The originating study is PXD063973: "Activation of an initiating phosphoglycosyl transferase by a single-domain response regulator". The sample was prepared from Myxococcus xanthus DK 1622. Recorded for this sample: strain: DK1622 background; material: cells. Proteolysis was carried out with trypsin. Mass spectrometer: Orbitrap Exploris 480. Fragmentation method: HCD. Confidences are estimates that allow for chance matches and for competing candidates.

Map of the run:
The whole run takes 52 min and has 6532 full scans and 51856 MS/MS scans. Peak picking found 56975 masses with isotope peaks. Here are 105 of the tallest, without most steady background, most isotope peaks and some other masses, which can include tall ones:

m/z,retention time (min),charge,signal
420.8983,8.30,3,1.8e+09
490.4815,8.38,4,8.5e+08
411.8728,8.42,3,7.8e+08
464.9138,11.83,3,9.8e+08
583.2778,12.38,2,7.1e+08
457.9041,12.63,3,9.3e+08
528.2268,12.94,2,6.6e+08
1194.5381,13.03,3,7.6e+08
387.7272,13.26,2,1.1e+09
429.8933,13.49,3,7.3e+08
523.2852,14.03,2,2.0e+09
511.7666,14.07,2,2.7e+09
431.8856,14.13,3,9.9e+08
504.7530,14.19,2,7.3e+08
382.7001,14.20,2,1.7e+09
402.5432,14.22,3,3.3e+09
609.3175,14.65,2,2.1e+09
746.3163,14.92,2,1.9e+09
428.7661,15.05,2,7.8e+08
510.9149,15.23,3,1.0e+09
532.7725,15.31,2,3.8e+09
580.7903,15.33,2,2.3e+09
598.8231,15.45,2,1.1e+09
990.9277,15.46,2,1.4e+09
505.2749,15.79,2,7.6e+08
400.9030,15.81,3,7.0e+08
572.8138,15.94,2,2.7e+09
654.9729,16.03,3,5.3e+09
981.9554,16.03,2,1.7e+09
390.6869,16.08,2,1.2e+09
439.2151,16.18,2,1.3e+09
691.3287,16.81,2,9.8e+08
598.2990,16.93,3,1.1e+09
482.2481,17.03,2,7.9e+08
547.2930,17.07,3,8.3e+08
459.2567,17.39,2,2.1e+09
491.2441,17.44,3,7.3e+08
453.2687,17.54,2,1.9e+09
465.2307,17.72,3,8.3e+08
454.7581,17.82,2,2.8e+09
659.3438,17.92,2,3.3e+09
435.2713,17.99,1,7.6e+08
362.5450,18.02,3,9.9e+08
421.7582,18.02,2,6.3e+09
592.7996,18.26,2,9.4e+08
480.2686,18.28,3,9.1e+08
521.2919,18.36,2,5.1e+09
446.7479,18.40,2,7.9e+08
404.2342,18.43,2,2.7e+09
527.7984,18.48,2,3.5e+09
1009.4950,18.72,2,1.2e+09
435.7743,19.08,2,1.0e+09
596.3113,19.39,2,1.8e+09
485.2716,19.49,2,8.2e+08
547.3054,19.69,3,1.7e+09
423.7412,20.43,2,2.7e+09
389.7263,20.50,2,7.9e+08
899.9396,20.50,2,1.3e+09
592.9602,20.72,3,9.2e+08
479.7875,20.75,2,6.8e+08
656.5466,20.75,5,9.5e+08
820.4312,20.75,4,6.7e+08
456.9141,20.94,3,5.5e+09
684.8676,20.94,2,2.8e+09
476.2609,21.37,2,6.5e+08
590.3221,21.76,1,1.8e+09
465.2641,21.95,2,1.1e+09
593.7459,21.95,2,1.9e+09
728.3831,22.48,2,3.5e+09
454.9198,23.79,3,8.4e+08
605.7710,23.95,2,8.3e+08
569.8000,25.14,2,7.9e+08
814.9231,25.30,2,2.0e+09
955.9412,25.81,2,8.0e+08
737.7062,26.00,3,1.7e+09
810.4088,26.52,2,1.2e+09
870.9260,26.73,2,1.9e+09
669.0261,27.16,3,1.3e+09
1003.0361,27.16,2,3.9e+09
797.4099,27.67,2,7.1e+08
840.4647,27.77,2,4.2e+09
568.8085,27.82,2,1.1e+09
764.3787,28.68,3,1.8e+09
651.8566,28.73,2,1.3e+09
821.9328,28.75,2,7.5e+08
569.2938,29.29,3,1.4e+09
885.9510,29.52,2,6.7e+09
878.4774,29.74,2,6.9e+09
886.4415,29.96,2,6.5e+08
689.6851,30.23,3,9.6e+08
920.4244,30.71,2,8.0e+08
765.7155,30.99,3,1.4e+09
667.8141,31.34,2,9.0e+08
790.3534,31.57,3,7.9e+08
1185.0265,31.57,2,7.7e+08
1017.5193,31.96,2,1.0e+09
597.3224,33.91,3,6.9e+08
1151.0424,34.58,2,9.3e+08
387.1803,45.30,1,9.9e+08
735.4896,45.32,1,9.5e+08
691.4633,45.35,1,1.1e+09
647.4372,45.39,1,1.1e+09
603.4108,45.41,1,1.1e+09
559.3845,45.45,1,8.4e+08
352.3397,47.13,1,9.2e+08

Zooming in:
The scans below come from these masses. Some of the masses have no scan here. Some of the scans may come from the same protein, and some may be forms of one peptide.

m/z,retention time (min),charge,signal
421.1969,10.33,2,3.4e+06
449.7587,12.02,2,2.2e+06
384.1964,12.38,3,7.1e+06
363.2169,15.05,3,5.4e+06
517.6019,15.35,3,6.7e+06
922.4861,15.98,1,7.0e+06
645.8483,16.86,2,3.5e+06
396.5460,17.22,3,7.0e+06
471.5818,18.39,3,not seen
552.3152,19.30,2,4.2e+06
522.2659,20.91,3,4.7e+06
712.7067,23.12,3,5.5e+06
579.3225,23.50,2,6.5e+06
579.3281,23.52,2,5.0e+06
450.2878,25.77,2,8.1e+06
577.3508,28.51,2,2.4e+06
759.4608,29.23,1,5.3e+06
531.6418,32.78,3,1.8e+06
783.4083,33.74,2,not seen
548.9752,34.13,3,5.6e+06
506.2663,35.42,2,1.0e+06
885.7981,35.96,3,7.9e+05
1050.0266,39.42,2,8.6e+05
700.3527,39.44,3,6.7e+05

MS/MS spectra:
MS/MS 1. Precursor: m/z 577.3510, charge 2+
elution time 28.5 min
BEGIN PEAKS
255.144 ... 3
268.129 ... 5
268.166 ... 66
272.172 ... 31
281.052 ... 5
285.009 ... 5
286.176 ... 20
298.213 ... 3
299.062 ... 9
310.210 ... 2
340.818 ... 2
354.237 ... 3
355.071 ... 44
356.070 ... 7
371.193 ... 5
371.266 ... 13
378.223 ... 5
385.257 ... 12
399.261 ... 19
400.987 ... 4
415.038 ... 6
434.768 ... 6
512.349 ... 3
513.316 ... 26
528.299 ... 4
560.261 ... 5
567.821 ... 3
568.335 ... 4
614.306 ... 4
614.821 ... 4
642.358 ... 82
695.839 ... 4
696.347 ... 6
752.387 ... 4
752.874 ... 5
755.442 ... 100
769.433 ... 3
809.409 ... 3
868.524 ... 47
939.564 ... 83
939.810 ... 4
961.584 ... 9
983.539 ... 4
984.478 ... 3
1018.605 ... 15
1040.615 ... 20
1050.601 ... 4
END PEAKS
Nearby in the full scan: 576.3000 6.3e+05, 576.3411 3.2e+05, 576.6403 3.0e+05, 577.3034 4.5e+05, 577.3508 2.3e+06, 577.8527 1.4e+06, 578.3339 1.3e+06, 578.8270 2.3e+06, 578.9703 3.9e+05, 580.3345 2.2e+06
Peptide call: LTALLEQLPR
Assignment confidence: 50%
Could also be: LTALLEQIPR (prob. 50%)
Mass alone cannot separate the I and L versions.
Source protein: ATP-dependent helicase HrpA (hrpA, Q1D7J3)
Assignments for the first candidate: 255.144 is y2-NH3 | 268.166 is b3-H2O | 272.172 is y2 | 286.176 is b3 | 298.213 is int. ALL | 371.193 is int. LEQ | 371.266 is a4 | 378.223 is y6++ | 385.257 is y3 | 399.261 is b4 | 434.768 is y7++ | 512.349 is b5 | 513.316 is y4 | 642.358 is y5 | 755.442 is y6 | 868.524 is y7 | 939.564 is y8 | 961.584 is b9-H2O | 1040.615 is y9

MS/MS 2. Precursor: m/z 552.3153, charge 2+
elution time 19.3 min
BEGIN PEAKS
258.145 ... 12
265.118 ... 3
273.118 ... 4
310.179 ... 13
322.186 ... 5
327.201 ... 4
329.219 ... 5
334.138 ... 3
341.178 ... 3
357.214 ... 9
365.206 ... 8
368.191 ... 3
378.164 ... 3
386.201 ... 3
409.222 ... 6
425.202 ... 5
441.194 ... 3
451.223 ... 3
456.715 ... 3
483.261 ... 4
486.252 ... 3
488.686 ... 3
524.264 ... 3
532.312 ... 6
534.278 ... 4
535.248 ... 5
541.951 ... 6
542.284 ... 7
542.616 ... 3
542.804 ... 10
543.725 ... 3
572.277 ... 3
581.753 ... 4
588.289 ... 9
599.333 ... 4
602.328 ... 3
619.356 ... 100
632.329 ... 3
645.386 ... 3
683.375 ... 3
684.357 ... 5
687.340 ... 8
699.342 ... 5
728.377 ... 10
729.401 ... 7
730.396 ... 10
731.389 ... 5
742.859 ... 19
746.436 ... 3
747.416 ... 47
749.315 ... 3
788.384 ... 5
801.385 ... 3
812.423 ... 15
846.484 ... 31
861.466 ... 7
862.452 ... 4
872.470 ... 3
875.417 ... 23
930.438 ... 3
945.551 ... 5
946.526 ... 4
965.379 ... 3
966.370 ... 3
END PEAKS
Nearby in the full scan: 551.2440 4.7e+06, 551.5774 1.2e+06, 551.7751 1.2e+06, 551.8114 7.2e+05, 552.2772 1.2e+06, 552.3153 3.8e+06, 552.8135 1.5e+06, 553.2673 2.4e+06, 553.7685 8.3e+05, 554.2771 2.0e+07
Peptide call: GTVVQPLYAR
Assignment confidence: 99%
Source protein: ATP-dependent helicase HrpA (hrpA, Q1D7J3)
Assignments: 258.145 is b3 | 310.179 is y5++ | 327.201 is int. VVQ | 329.219 is a4 | 357.214 is b4 | 409.222 is y3 | 602.328 is y5-NH3 | 619.356 is y5 | 730.396 is y6-NH3 | 747.416 is y6 | 846.484 is y7 | 945.551 is y8

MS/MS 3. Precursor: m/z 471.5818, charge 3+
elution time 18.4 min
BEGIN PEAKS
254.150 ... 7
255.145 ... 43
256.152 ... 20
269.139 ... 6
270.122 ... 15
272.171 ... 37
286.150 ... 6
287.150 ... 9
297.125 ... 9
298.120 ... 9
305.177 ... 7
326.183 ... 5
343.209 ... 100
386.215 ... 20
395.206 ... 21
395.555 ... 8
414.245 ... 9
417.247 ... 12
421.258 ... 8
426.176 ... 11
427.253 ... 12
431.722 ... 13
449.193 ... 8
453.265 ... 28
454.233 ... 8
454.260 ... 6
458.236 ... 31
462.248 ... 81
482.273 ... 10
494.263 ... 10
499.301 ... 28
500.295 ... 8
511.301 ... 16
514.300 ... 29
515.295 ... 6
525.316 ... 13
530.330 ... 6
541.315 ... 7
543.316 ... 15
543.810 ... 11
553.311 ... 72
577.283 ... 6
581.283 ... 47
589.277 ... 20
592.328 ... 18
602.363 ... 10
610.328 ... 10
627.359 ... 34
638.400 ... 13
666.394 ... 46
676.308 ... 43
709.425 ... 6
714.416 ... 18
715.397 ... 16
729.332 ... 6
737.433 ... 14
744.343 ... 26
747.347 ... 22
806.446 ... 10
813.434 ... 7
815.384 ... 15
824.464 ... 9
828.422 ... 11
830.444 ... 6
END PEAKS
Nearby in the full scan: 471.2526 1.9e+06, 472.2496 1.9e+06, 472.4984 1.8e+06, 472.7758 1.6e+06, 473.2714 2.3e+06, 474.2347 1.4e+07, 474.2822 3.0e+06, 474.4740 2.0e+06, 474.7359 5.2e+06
Peptide call: ERPVALASMDPAR
Assignment confidence: 98%
Source protein: ATP-dependent helicase HrpA (hrpA, Q1D7J3)
Assignments: 286.150 is b2 | 326.183 is y3-NH3 | 343.209 is y3 | 458.236 is y4 | 482.273 is b4 | 525.316 is a5 | 553.311 is b5 | 589.277 is y5 | 638.400 is a6 | 666.394 is b6 | 676.308 is y6 | 729.332 is y7-H2O | 737.433 is b7 | 747.347 is y7 | 806.446 is b8-H2O | 824.464 is b8

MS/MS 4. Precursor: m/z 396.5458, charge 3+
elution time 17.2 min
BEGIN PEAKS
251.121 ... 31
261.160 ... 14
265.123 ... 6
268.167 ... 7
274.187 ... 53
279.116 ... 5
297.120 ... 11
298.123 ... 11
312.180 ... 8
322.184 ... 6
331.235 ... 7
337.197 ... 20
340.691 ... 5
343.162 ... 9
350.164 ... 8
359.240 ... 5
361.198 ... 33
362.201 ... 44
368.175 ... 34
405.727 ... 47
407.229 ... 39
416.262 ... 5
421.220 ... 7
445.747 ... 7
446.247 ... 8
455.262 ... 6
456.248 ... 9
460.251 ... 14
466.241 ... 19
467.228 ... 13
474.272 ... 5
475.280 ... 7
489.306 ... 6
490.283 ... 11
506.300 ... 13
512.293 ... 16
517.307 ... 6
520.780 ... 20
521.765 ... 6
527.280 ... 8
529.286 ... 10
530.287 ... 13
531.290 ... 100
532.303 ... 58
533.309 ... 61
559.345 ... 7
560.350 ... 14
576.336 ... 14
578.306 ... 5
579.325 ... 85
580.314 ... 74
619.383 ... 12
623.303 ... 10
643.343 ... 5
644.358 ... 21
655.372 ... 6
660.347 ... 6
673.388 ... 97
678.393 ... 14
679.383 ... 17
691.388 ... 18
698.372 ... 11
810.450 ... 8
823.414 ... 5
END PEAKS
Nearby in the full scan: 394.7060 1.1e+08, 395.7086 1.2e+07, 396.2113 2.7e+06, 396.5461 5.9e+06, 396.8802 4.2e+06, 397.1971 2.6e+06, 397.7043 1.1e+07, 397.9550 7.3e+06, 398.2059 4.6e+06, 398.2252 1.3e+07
Peptide call: FMVHPSSALAK
Assignment confidence: 99%
Source protein: ATP-dependent helicase HrpA (hrpA, Q1D7J3)
Assignments: 251.121 is a2 | 279.116 is b2 | 331.235 is y3 | 337.197 is y7++ | 343.162 is int. PSSA | 350.164 is b6++ | 368.175 is int. MVH | 405.727 is y8++ | 421.220 is int. VHPS | 455.262 is y9++ | 456.248 is int. PSSAL | 489.306 is y5 | 520.780 is y10++ | 527.280 is int. PSSALA | 576.336 is y6 | 655.372 is y7-H2O | 673.388 is y7 | 810.450 is y8

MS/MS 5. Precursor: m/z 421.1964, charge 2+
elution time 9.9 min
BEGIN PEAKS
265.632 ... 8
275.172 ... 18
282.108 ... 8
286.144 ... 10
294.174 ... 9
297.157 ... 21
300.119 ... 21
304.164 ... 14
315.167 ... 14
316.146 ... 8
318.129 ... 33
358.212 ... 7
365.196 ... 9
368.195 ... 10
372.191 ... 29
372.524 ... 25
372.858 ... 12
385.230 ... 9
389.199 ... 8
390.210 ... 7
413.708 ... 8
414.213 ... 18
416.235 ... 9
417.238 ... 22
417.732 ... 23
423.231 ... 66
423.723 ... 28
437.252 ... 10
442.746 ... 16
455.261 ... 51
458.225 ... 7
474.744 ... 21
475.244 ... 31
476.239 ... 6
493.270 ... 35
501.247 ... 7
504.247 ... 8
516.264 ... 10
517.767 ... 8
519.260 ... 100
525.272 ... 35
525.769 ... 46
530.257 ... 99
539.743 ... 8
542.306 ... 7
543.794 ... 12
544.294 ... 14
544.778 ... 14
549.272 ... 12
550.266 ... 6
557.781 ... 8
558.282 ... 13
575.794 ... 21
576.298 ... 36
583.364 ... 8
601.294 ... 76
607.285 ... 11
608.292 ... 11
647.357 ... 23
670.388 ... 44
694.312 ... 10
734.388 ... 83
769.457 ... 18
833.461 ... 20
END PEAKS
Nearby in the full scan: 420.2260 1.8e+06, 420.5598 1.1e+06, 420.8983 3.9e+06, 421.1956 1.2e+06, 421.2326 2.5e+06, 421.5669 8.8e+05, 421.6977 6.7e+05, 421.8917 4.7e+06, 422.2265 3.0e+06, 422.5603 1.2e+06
Peptide call: unassigned
A peptide near this m/z would explain some peaks: ITTDVSKPM[Oxidation]AGK/3 at m/z 421.89, with 275.172 is y3 | 519.260 is y5 | 647.357 is y6 | 734.388 is y7 | 833.461 is y8

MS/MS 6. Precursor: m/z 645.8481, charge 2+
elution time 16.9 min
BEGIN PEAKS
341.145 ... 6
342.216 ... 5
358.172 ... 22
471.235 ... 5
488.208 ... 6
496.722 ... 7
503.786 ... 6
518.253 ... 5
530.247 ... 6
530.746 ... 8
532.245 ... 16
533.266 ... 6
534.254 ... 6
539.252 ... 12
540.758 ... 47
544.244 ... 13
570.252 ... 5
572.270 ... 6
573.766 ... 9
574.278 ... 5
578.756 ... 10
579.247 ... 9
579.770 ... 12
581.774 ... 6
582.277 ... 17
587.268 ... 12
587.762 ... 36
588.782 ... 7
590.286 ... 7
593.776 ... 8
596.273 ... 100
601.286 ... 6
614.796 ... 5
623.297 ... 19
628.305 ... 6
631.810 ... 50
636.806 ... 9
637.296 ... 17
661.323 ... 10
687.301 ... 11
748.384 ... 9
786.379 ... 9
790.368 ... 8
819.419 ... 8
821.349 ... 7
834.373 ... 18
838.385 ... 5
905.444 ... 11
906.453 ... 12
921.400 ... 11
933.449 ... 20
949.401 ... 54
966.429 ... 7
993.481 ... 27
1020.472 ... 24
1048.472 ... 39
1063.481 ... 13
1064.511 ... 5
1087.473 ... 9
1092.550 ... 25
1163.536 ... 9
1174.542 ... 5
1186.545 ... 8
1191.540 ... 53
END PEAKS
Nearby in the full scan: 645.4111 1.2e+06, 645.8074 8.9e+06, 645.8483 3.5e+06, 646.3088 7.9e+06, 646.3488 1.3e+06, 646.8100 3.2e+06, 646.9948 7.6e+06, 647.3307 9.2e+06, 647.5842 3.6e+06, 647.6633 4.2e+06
Peptide call: VVVSSATIETER
Assignment confidence: 90%
Source protein: ATP-dependent helicase HrpA (hrpA, Q1D7J3)
Assignments: 534.254 is y4 | 748.384 is y6 | 819.419 is y7 | 906.453 is y8 | 993.481 is y9 | 1092.550 is y10

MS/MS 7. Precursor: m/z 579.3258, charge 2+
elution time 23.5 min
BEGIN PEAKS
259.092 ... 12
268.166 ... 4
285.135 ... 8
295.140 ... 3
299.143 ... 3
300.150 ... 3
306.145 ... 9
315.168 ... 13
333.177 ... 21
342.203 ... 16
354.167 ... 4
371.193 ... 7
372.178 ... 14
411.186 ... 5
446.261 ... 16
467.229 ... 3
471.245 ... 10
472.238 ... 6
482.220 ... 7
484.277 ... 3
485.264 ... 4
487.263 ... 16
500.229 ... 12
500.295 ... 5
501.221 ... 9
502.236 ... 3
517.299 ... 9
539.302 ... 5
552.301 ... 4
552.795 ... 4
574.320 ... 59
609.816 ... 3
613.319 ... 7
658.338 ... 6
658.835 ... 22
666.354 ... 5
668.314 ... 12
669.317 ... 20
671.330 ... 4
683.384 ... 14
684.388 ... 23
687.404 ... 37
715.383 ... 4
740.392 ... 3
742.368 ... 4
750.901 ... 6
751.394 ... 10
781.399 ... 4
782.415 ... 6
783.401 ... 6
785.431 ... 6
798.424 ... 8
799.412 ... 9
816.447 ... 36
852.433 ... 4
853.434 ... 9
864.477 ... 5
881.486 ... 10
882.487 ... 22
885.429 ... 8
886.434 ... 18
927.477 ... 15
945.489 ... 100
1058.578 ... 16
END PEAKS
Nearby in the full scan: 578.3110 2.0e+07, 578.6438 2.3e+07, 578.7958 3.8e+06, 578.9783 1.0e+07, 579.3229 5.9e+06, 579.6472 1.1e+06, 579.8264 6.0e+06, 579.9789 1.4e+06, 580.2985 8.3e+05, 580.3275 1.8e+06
Peptide call: VLEELGAIEGK
Assignment confidence: 99%
Source protein: ATP-dependent helicase HrpA (hrpA, Q1D7J3)
Assignments: 259.092 is int. EE | 315.168 is y3-H2O | 333.177 is y3 | 342.203 is b3 | 354.167 is int. LEE-H2O | 371.193 is int. ELGA | 372.178 is int. LEE | 446.261 is y4 | 471.245 is b4 | 485.264 is int. LEEL | 517.299 is y5 | 574.320 is y6 | 687.404 is y7 | 816.447 is y8 | 927.477 is y9-H2O | 945.489 is y9 | 1058.578 is y10
Apparently also in the isolation window: HSGAFPALAPTPVPGASR/3 at m/z 578.31, with 487.263 is y5 | 500.229 is b5 | 668.314 is b7 | 683.384 is y7 | 781.399 is b8 | 852.433 is b9 | 881.486 is y9

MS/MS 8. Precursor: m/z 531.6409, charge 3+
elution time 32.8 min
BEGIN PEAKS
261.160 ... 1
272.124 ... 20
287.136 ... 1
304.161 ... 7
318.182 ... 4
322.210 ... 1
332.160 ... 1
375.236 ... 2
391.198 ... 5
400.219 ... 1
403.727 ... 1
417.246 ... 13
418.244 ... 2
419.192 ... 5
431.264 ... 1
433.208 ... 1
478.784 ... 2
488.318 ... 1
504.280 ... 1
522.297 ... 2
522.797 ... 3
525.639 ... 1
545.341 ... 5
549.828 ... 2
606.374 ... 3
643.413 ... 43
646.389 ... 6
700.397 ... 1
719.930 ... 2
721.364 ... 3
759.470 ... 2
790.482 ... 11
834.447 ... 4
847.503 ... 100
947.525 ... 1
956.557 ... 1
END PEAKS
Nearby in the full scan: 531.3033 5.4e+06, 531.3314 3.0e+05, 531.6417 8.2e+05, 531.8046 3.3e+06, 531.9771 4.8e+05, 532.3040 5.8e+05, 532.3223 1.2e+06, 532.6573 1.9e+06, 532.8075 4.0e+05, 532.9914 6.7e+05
Peptide call: GDVLHQALLTGLLSR
Assignment confidence: 99%
Source protein: ATP-dependent helicase HrpA (hrpA, Q1D7J3)
Assignments: 272.124 is b3 | 375.236 is y3 | 488.318 is y4 | 525.639 is parent-H2O+++ | 545.341 is y5 | 646.389 is y6 | 721.364 is b7 | 759.470 is y7 | 834.447 is b8 | 947.525 is b9

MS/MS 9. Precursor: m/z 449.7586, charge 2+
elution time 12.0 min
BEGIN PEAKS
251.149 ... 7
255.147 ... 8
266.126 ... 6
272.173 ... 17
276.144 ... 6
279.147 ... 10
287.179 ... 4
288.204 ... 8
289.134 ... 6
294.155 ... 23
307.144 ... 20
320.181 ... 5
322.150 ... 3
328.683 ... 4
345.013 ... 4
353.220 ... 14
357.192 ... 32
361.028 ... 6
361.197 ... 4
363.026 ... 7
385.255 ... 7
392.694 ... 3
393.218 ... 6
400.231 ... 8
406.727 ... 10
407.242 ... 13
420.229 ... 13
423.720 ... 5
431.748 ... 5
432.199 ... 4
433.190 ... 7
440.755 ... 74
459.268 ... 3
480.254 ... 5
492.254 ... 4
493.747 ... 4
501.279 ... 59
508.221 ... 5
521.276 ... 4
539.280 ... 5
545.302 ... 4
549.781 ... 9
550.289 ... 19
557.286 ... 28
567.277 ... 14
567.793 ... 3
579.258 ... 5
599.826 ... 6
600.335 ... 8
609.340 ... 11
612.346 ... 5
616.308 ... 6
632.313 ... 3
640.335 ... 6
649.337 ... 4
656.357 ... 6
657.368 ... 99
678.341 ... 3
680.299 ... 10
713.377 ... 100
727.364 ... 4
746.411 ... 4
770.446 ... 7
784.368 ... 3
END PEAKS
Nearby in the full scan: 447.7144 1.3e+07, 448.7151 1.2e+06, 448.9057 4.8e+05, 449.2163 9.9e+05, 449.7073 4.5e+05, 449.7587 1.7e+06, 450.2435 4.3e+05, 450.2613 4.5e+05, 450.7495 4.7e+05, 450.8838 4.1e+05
Peptide call: QIGVTQPR
Assignment confidence: 99%
Source protein: ATP-dependent helicase HrpA (hrpA, Q1D7J3)
Assignments: 255.147 is y2-NH3 | 272.173 is y2 | 320.181 is y6-H2O++ | 400.231 is y3 | 440.755 is parent-H2O++ | 501.279 is y4 | 609.340 is b6-H2O | 640.335 is y6-NH3 | 657.368 is y6 | 770.446 is y7

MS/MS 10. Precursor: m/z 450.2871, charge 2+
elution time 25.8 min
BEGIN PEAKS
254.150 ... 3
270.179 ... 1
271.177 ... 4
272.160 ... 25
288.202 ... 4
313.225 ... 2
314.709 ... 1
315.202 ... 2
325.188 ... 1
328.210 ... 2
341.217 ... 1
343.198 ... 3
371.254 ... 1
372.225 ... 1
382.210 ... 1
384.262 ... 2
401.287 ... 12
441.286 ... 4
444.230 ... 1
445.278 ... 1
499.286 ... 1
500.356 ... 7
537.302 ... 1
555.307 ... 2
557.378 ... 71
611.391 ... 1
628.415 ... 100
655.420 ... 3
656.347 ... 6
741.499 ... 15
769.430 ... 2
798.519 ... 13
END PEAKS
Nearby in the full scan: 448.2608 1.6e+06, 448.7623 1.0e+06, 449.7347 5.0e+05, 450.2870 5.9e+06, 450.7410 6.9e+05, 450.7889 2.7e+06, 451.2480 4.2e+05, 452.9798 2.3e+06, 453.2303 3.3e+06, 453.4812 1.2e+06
Peptide call: TGLAGVILR
Assignment confidence: 99%
Source protein: ATP-dependent helicase HrpA (hrpA, Q1D7J3)
Assignments: 254.150 is b3-H2O | 270.179 is int. GVI | 271.177 is y2-NH3 | 272.160 is b3 | 288.202 is y2 | 314.709 is y6++ | 315.202 is a4 | 325.188 is b4-H2O | 341.217 is int. LAGV | 343.198 is b4 | 371.254 is y7++ | 382.210 is b5-H2O | 384.262 is y3-NH3 | 401.287 is y3 | 441.286 is parent-H2O++ | 499.286 is b6 | 500.356 is y4 | 557.378 is y5 | 611.391 is y6-NH3 | 628.415 is y6 | 741.499 is y7 | 798.519 is y8

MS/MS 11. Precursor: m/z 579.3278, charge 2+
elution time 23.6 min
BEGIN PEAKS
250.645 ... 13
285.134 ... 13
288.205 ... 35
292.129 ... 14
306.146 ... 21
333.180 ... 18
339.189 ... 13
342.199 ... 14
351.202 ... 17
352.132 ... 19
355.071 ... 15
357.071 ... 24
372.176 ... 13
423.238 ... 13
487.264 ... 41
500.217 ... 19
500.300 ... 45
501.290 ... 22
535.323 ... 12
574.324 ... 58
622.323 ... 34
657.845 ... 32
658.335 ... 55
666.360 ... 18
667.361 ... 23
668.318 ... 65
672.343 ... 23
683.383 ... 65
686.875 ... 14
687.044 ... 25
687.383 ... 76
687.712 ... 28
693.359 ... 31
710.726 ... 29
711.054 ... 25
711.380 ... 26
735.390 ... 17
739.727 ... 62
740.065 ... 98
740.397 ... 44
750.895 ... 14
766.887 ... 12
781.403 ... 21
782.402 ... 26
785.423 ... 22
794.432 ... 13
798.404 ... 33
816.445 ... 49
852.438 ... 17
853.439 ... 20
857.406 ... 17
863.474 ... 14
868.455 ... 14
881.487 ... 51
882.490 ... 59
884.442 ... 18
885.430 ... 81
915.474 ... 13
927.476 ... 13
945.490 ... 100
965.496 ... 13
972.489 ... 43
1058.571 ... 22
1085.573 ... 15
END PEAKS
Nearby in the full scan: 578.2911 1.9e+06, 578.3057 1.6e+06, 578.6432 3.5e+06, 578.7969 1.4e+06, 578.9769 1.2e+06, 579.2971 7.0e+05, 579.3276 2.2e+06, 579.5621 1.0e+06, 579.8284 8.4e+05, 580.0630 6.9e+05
The same precursor as scan 7 and at about the same time. Recurring here: that scan's b3, y3, y6, y8, y9 and y10.
Peptide call: VLEELGAIEGK
Assignment confidence: 90%
Source protein: ATP-dependent helicase HrpA (hrpA, Q1D7J3)
Assignments: 333.180 is y3 | 342.199 is b3 | 574.324 is y6 | 816.445 is y8 | 927.476 is y9-H2O | 945.490 is y9 | 1058.571 is y10
Apparently also in the isolation window: HSGAFPALAPTPVPGASR/3 at m/z 578.31, with 487.264 is y5 | 668.318 is b7 | 683.383 is y7 | 781.403 is b8 | 852.438 is b9 | 881.487 is y9

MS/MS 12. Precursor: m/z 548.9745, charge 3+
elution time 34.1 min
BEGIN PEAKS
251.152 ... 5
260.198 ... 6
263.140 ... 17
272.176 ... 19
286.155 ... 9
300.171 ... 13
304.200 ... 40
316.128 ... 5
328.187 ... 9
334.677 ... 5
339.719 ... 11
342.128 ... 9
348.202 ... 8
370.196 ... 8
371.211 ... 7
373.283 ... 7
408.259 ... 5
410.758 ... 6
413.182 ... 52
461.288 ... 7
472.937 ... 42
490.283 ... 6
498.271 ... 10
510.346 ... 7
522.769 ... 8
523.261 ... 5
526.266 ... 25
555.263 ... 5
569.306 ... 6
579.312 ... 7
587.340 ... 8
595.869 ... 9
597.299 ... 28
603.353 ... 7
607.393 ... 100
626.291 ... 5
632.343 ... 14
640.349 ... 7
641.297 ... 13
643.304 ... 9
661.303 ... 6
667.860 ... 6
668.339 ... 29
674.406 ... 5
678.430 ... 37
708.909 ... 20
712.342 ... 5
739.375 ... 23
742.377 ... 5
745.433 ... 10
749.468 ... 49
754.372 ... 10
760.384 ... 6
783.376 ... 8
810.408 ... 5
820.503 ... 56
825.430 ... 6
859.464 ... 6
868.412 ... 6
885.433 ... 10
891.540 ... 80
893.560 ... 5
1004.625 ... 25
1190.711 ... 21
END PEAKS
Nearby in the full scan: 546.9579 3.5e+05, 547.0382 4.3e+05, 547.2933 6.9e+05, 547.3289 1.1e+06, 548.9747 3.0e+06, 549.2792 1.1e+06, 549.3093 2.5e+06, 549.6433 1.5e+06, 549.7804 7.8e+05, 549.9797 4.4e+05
Peptide call: LDPEWLAAAAPHLLK
Assignment confidence: 99%
Source protein: ATP-dependent helicase HrpA (hrpA, Q1D7J3)
Assignments: 251.152 is int. HL | 260.198 is y2 | 272.176 is int. WL-CO | 300.171 is int. WL | 304.200 is y5++ | 316.128 is int. EW | 339.719 is y6++ | 342.128 is int. DPE | 348.202 is int. PHL | 371.211 is int. WLA | 373.283 is y3 | 410.758 is y8++ | 413.182 is int. PEW | 461.288 is int. PHLL | 472.937 is y13+++ | 510.346 is y4 | 526.266 is int. PEWL | 587.340 is y11-NH3++ | 607.393 is y5 | 641.297 is b5 | 668.339 is int. PEWLAA | 678.430 is y6 | 708.909 is y13++ | 749.468 is y7 | 754.372 is b6 | 820.503 is y8 | 825.430 is b7 | 891.540 is y9 | 1004.625 is y10 | 1190.711 is y11

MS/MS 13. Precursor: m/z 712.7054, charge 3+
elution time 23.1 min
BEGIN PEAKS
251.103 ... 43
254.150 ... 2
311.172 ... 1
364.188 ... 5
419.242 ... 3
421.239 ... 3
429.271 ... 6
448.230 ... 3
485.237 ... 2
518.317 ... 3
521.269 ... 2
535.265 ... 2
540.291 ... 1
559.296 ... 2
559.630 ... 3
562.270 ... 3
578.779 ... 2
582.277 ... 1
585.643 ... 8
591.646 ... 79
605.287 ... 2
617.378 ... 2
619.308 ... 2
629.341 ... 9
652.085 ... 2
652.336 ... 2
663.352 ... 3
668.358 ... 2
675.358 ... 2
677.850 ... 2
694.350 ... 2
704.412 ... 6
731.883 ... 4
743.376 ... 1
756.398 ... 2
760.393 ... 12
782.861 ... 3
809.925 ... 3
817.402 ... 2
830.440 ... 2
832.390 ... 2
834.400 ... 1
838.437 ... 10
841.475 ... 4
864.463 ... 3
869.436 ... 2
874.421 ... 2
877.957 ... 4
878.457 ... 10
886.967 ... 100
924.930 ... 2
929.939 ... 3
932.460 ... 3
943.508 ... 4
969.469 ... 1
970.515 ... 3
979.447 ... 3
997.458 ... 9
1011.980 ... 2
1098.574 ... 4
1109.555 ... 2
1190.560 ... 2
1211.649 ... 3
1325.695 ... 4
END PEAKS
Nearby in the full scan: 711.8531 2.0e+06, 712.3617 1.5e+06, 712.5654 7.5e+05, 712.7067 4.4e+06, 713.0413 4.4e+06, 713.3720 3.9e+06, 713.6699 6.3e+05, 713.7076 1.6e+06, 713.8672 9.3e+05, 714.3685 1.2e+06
Peptide call: no confident match

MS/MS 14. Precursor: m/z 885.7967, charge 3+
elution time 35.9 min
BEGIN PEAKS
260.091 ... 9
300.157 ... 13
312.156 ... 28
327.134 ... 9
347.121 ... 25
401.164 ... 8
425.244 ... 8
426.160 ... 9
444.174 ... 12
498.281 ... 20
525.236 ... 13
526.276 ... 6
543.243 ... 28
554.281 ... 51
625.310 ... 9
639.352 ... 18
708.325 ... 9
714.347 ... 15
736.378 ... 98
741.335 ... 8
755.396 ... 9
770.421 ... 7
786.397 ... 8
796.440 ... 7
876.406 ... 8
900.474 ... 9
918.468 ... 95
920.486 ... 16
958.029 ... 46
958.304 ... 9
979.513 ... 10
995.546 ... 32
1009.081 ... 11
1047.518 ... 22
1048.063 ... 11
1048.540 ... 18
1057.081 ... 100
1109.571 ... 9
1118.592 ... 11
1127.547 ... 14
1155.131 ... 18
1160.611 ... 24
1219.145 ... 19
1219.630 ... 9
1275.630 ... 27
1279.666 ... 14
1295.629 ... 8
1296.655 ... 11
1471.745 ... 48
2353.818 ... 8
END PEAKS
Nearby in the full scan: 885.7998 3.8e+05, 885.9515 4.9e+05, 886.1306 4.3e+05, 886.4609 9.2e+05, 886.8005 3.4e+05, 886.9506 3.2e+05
Peptide call: SGDSPVPTPGGLPTLHFPPELPISSR
Assignment confidence: 90%
Source protein: ATP-dependent helicase HrpA (hrpA, Q1D7J3)
Assignments: 260.091 is b3 | 347.121 is b4 | 426.160 is b5-H2O | 444.174 is b5 | 498.281 is y9++ | 525.236 is b6-H2O | 543.243 is b6 | 741.335 is b8 | 958.029 is y18++ | 995.546 is y9 | 1047.518 is b12-H2O | 1048.063 is y20-H2O++ | 1057.081 is y20++ | 1155.131 is y22++ | 1279.666 is y11
Apparently also in the isolation window: EAVPVDLEPLGNDQFK/2 at m/z 885.95, with 300.157 is b3 | 918.468 is y8 | 1275.630 is y11 | 1471.745 is y13

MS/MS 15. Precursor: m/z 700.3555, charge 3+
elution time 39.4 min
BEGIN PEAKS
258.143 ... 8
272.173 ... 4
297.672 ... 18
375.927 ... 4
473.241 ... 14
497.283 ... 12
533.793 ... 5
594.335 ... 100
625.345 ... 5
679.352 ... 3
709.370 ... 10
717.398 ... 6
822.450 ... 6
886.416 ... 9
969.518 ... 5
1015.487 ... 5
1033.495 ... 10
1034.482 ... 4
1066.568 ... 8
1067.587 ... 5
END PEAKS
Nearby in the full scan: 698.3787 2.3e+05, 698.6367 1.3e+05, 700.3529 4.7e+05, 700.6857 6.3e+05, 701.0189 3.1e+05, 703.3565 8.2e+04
Peptide call: SLGLGDVEDFPFLDPPQPR
Assignment confidence: 99%
Source protein: ATP-dependent helicase HrpA (hrpA, Q1D7J3)
Assignments: 258.143 is b3 | 272.173 is y2 | 297.672 is y5++ | 473.241 is int. PFLD | 497.283 is y4 | 533.793 is y9++ | 594.335 is y5 | 709.370 is y6 | 822.450 is y7 | 886.416 is b9 | 969.518 is y8 | 1015.487 is b10-H2O | 1033.495 is b10 | 1066.568 is y9

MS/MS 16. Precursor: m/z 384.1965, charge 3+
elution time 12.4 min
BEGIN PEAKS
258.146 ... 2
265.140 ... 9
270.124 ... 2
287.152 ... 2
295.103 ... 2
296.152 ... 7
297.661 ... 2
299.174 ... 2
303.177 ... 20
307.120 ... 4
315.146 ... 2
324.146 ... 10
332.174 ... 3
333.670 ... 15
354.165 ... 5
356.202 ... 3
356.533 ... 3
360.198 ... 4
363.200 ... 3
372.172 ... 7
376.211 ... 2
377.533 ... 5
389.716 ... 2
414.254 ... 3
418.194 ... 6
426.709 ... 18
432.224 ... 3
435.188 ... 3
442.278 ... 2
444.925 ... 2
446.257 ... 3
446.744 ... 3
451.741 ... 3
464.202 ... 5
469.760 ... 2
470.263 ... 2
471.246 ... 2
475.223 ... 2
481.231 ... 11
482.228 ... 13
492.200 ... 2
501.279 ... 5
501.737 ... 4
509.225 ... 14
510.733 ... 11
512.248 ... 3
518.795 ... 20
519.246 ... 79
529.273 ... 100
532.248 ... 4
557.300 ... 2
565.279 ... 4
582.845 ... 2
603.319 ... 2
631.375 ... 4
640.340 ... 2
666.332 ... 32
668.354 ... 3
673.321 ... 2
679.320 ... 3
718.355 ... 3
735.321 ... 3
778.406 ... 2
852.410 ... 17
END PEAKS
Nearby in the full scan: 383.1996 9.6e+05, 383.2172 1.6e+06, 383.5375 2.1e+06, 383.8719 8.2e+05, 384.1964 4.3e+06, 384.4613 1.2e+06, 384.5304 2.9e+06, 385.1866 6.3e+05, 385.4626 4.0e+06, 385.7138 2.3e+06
Peptide call: IGQWHPEQR
Assignment confidence: 99%
Source protein: ATP-dependent helicase HrpA (hrpA, Q1D7J3)
Assignments: 265.140 is y4++ | 287.152 is int. QW-CO | 296.152 is int. WH-CO | 299.174 is b3 | 303.177 is y2 | 315.146 is int. QW | 324.146 is int. WH | 333.670 is y5++ | 418.194 is y6-NH3++ | 426.709 is y6++ | 432.224 is y3 | 482.228 is y7-NH3++ | 509.225 is int. GQWH | 510.733 is y8-NH3++ | 512.248 is y4-NH3 | 519.246 is y8++ | 529.273 is y4 | 666.332 is y5 | 852.410 is y6

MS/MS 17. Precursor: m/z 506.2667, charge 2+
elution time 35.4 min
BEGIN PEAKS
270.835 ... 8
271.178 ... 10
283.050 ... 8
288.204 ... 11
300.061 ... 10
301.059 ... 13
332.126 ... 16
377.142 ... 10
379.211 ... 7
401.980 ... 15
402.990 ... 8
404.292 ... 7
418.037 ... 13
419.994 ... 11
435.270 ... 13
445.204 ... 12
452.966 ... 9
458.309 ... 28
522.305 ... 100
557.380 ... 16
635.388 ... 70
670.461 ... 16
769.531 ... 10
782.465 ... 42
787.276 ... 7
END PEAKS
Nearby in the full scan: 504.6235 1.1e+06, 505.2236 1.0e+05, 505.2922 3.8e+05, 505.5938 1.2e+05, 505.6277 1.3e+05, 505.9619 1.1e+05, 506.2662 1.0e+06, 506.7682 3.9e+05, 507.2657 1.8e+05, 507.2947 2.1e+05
Peptide call: DNFLSFLR
Assignment confidence: 99%
Source protein: ATP-dependent helicase HrpA (hrpA, Q1D7J3)
Assignments: 271.178 is y2-NH3 | 288.204 is y2 | 377.142 is b3 | 435.270 is y3 | 522.305 is y4 | 635.388 is y5 | 782.465 is y6

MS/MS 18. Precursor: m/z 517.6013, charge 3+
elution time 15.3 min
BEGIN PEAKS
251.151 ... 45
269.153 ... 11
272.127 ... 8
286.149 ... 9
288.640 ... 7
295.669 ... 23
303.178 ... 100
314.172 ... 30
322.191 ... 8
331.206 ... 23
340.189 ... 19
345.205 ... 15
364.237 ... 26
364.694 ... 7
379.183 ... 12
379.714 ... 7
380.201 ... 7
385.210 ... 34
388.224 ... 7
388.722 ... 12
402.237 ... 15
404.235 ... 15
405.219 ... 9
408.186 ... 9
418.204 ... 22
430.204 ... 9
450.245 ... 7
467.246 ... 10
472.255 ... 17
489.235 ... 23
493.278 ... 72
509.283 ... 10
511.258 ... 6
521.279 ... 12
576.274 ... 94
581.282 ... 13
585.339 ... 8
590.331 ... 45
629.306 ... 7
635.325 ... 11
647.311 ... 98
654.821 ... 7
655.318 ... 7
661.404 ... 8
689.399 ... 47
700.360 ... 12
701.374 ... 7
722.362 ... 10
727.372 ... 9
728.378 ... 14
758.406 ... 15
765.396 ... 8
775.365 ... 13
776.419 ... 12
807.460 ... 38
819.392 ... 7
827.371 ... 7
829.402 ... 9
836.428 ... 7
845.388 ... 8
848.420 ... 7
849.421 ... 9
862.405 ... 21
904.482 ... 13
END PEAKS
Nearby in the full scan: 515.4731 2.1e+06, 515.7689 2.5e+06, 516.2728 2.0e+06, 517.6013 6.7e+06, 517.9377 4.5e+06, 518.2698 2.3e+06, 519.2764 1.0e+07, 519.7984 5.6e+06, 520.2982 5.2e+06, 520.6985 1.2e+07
Peptide call: LHIEPVSQASADQR
Assignment confidence: 99%
Source protein: ATP-dependent helicase HrpA (hrpA, Q1D7J3)
Assignments: 251.151 is b2 | 286.149 is y2-NH3 | 288.640 is y5++ | 295.669 is b5++ | 303.178 is y2 | 340.189 is int. IEP | 345.205 is b6++ | 364.237 is b3 | 379.183 is y7-H2O++ | 379.714 is b7-H2O++ | 388.722 is b7++ | 418.204 is y3 | 493.278 is b4 | 576.274 is y5 | 590.331 is b5 | 629.306 is y6-H2O | 647.311 is y6 | 661.404 is a6 | 689.399 is b6 | 775.365 is y7 | 862.405 is y8 | 904.482 is b8

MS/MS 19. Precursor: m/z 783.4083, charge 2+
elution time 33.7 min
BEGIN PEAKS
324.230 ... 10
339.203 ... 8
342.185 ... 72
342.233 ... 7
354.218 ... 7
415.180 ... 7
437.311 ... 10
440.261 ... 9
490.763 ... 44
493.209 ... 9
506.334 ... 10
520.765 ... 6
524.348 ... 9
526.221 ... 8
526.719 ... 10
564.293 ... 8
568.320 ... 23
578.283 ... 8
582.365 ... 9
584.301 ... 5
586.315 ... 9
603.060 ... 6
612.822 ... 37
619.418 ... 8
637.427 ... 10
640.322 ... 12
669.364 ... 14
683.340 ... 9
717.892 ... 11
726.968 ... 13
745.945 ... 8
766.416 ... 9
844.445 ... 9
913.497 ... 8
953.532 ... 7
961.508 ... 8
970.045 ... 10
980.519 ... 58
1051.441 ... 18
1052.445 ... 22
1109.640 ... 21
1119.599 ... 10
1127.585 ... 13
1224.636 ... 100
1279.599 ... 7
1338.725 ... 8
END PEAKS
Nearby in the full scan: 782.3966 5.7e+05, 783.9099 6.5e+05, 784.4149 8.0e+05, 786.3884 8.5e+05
Peptide call: MPLPFPSLDGAPPAR
Assignment confidence: 99%
Source protein: ATP-dependent helicase HrpA (hrpA, Q1D7J3)
Assignments: 342.185 is b3 | 440.261 is y4 | 490.763 is y10++ | 564.293 is y11++ | 568.320 is y6 | 612.822 is y12++ | 669.364 is y13++ | 717.892 is y14++ | 980.519 is y10 | 1127.585 is y11 | 1224.636 is y12

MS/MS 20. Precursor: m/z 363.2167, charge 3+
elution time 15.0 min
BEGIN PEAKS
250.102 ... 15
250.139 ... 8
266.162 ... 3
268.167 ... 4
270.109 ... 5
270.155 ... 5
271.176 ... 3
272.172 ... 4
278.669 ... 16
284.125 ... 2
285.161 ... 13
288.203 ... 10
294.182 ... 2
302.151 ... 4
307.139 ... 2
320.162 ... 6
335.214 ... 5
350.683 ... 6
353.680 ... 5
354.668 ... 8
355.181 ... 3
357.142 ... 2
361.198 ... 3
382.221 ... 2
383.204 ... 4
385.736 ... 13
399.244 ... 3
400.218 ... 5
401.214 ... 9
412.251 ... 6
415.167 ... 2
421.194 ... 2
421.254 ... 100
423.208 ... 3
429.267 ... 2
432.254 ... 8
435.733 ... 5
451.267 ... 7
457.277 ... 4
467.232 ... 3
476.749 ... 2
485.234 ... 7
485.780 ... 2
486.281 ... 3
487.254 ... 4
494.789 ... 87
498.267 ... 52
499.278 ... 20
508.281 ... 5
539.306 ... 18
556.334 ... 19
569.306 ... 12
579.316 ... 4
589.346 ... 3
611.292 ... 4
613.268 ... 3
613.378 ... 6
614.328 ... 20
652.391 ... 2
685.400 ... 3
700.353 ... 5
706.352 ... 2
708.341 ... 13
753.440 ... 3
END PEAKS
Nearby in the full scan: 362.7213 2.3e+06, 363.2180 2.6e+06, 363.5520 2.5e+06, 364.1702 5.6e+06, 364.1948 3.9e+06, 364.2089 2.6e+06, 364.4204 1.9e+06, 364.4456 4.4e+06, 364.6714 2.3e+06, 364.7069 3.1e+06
Peptide call: VFATIPQRR
Assignment confidence: 99%
Source protein: ATP-dependent helicase HrpA (hrpA, Q1D7J3)
Assignments: 270.155 is y4-NH3++ | 278.669 is y4++ | 302.151 is int. FAT-H2O | 320.162 is int. FAT | 335.214 is y5++ | 382.221 is int. PQR | 385.736 is y6++ | 412.251 is y7-H2O++ | 421.254 is y7++ | 485.780 is y8-H2O++ | 494.789 is y8++ | 539.306 is y4-NH3 | 556.334 is y4 | 652.391 is y5-NH3 | 753.440 is y6-NH3

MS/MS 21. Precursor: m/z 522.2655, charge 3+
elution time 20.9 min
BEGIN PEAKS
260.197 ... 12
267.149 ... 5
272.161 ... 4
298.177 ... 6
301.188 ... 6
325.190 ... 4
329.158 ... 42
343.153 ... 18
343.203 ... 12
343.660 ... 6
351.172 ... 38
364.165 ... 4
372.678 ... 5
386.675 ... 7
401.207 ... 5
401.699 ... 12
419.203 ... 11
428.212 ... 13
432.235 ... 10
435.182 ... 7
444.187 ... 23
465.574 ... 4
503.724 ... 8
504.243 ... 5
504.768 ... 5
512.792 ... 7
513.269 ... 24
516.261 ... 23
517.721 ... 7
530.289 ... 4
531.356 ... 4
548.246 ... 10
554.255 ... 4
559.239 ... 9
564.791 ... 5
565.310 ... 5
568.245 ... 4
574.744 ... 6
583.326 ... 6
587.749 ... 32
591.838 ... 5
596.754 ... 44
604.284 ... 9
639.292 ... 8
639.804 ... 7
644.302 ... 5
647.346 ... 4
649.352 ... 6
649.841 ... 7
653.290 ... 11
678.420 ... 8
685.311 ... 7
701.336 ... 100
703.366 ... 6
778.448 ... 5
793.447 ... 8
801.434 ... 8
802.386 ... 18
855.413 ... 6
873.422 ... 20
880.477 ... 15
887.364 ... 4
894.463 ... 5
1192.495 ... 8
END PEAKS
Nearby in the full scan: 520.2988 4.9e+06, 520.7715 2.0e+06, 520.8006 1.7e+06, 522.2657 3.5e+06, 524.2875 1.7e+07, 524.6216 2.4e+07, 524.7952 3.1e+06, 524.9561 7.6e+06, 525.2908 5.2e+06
Peptide call: FRDEHSDFTGLLK
Assignment confidence: 99%
Source protein: ATP-dependent helicase HrpA (hrpA, Q1D7J3)
Assignments: 260.197 is y2 | 272.161 is int. TGL | 343.153 is b5++ | 386.675 is b6++ | 419.203 is b3 | 432.235 is y8-NH3++ | 435.182 is b7-H2O++ | 444.187 is b7++ | 516.261 is parent-H2O+++ | 517.721 is b8++ | 531.356 is y5 | 548.246 is b4 | 559.239 is b9-H2O++ | 564.791 is y10-H2O++ | 568.245 is b9++ | 587.749 is b10-H2O++ | 596.754 is b10++ | 644.302 is b11-H2O++ | 653.290 is b11++ | 678.420 is y6 | 685.311 is b5 | 701.336 is b12-NH3++ | 793.447 is y7 | 880.477 is y8 | 887.364 is b7 | 1192.495 is b10

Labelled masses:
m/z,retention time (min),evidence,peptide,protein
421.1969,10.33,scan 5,unknown,-
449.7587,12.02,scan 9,QIGVTQPR,hrpA
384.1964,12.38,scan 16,IGQWHPEQR,hrpA
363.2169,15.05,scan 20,VFATIPQRR,hrpA
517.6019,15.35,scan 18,LHIEPVSQASADQR,hrpA
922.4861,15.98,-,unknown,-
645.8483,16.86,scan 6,VVVSSATIETER,hrpA
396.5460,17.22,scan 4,FMVHPSSALAK,hrpA
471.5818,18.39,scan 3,ERPVALASMDPAR,hrpA
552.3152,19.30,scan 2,GTVVQPLYAR,hrpA
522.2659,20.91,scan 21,FRDEHSDFTGLLK,hrpA
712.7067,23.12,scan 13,unknown,-
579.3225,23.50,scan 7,VLEELGAIEGK,hrpA
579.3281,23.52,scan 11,VLEELGAIEGK,hrpA
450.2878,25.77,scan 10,TGLAGVILR,hrpA
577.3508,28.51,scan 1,LTALLEQLPR (I or L uncertain),hrpA
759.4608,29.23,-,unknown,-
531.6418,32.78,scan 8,GDVLHQALLTGLLSR,hrpA
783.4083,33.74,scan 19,MPLPFPSLDGAPPAR,hrpA
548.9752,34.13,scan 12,LDPEWLAAAAPHLLK,hrpA
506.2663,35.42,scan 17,DNFLSFLR,hrpA
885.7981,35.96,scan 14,SGDSPVPTPGGLPTLHFPPELPISSR,hrpA
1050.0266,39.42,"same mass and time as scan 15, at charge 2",SLGLGDVEDFPFLDPPQPR,hrpA
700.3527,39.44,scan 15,SLGLGDVEDFPFLDPPQPR,hrpA

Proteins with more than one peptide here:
- Scans 1, 2, 3, 4, 6, 7, 8, 9, 10, 11, 12, 14, 15, 16, 17, 18, 19, 20 and 21: 18 peptides of ATP-dependent helicase HrpA (hrpA, Q1D7J3). These scans cover residues 8-33, 75-82, 176-187, 264-273, 282-290, 330-343, 378-386, 389-407, 415-425, 491-503, 525-532, 563-586, 596-606, 631-645, 676-688, 845-854 and 1032-1046 of its 1242 residues.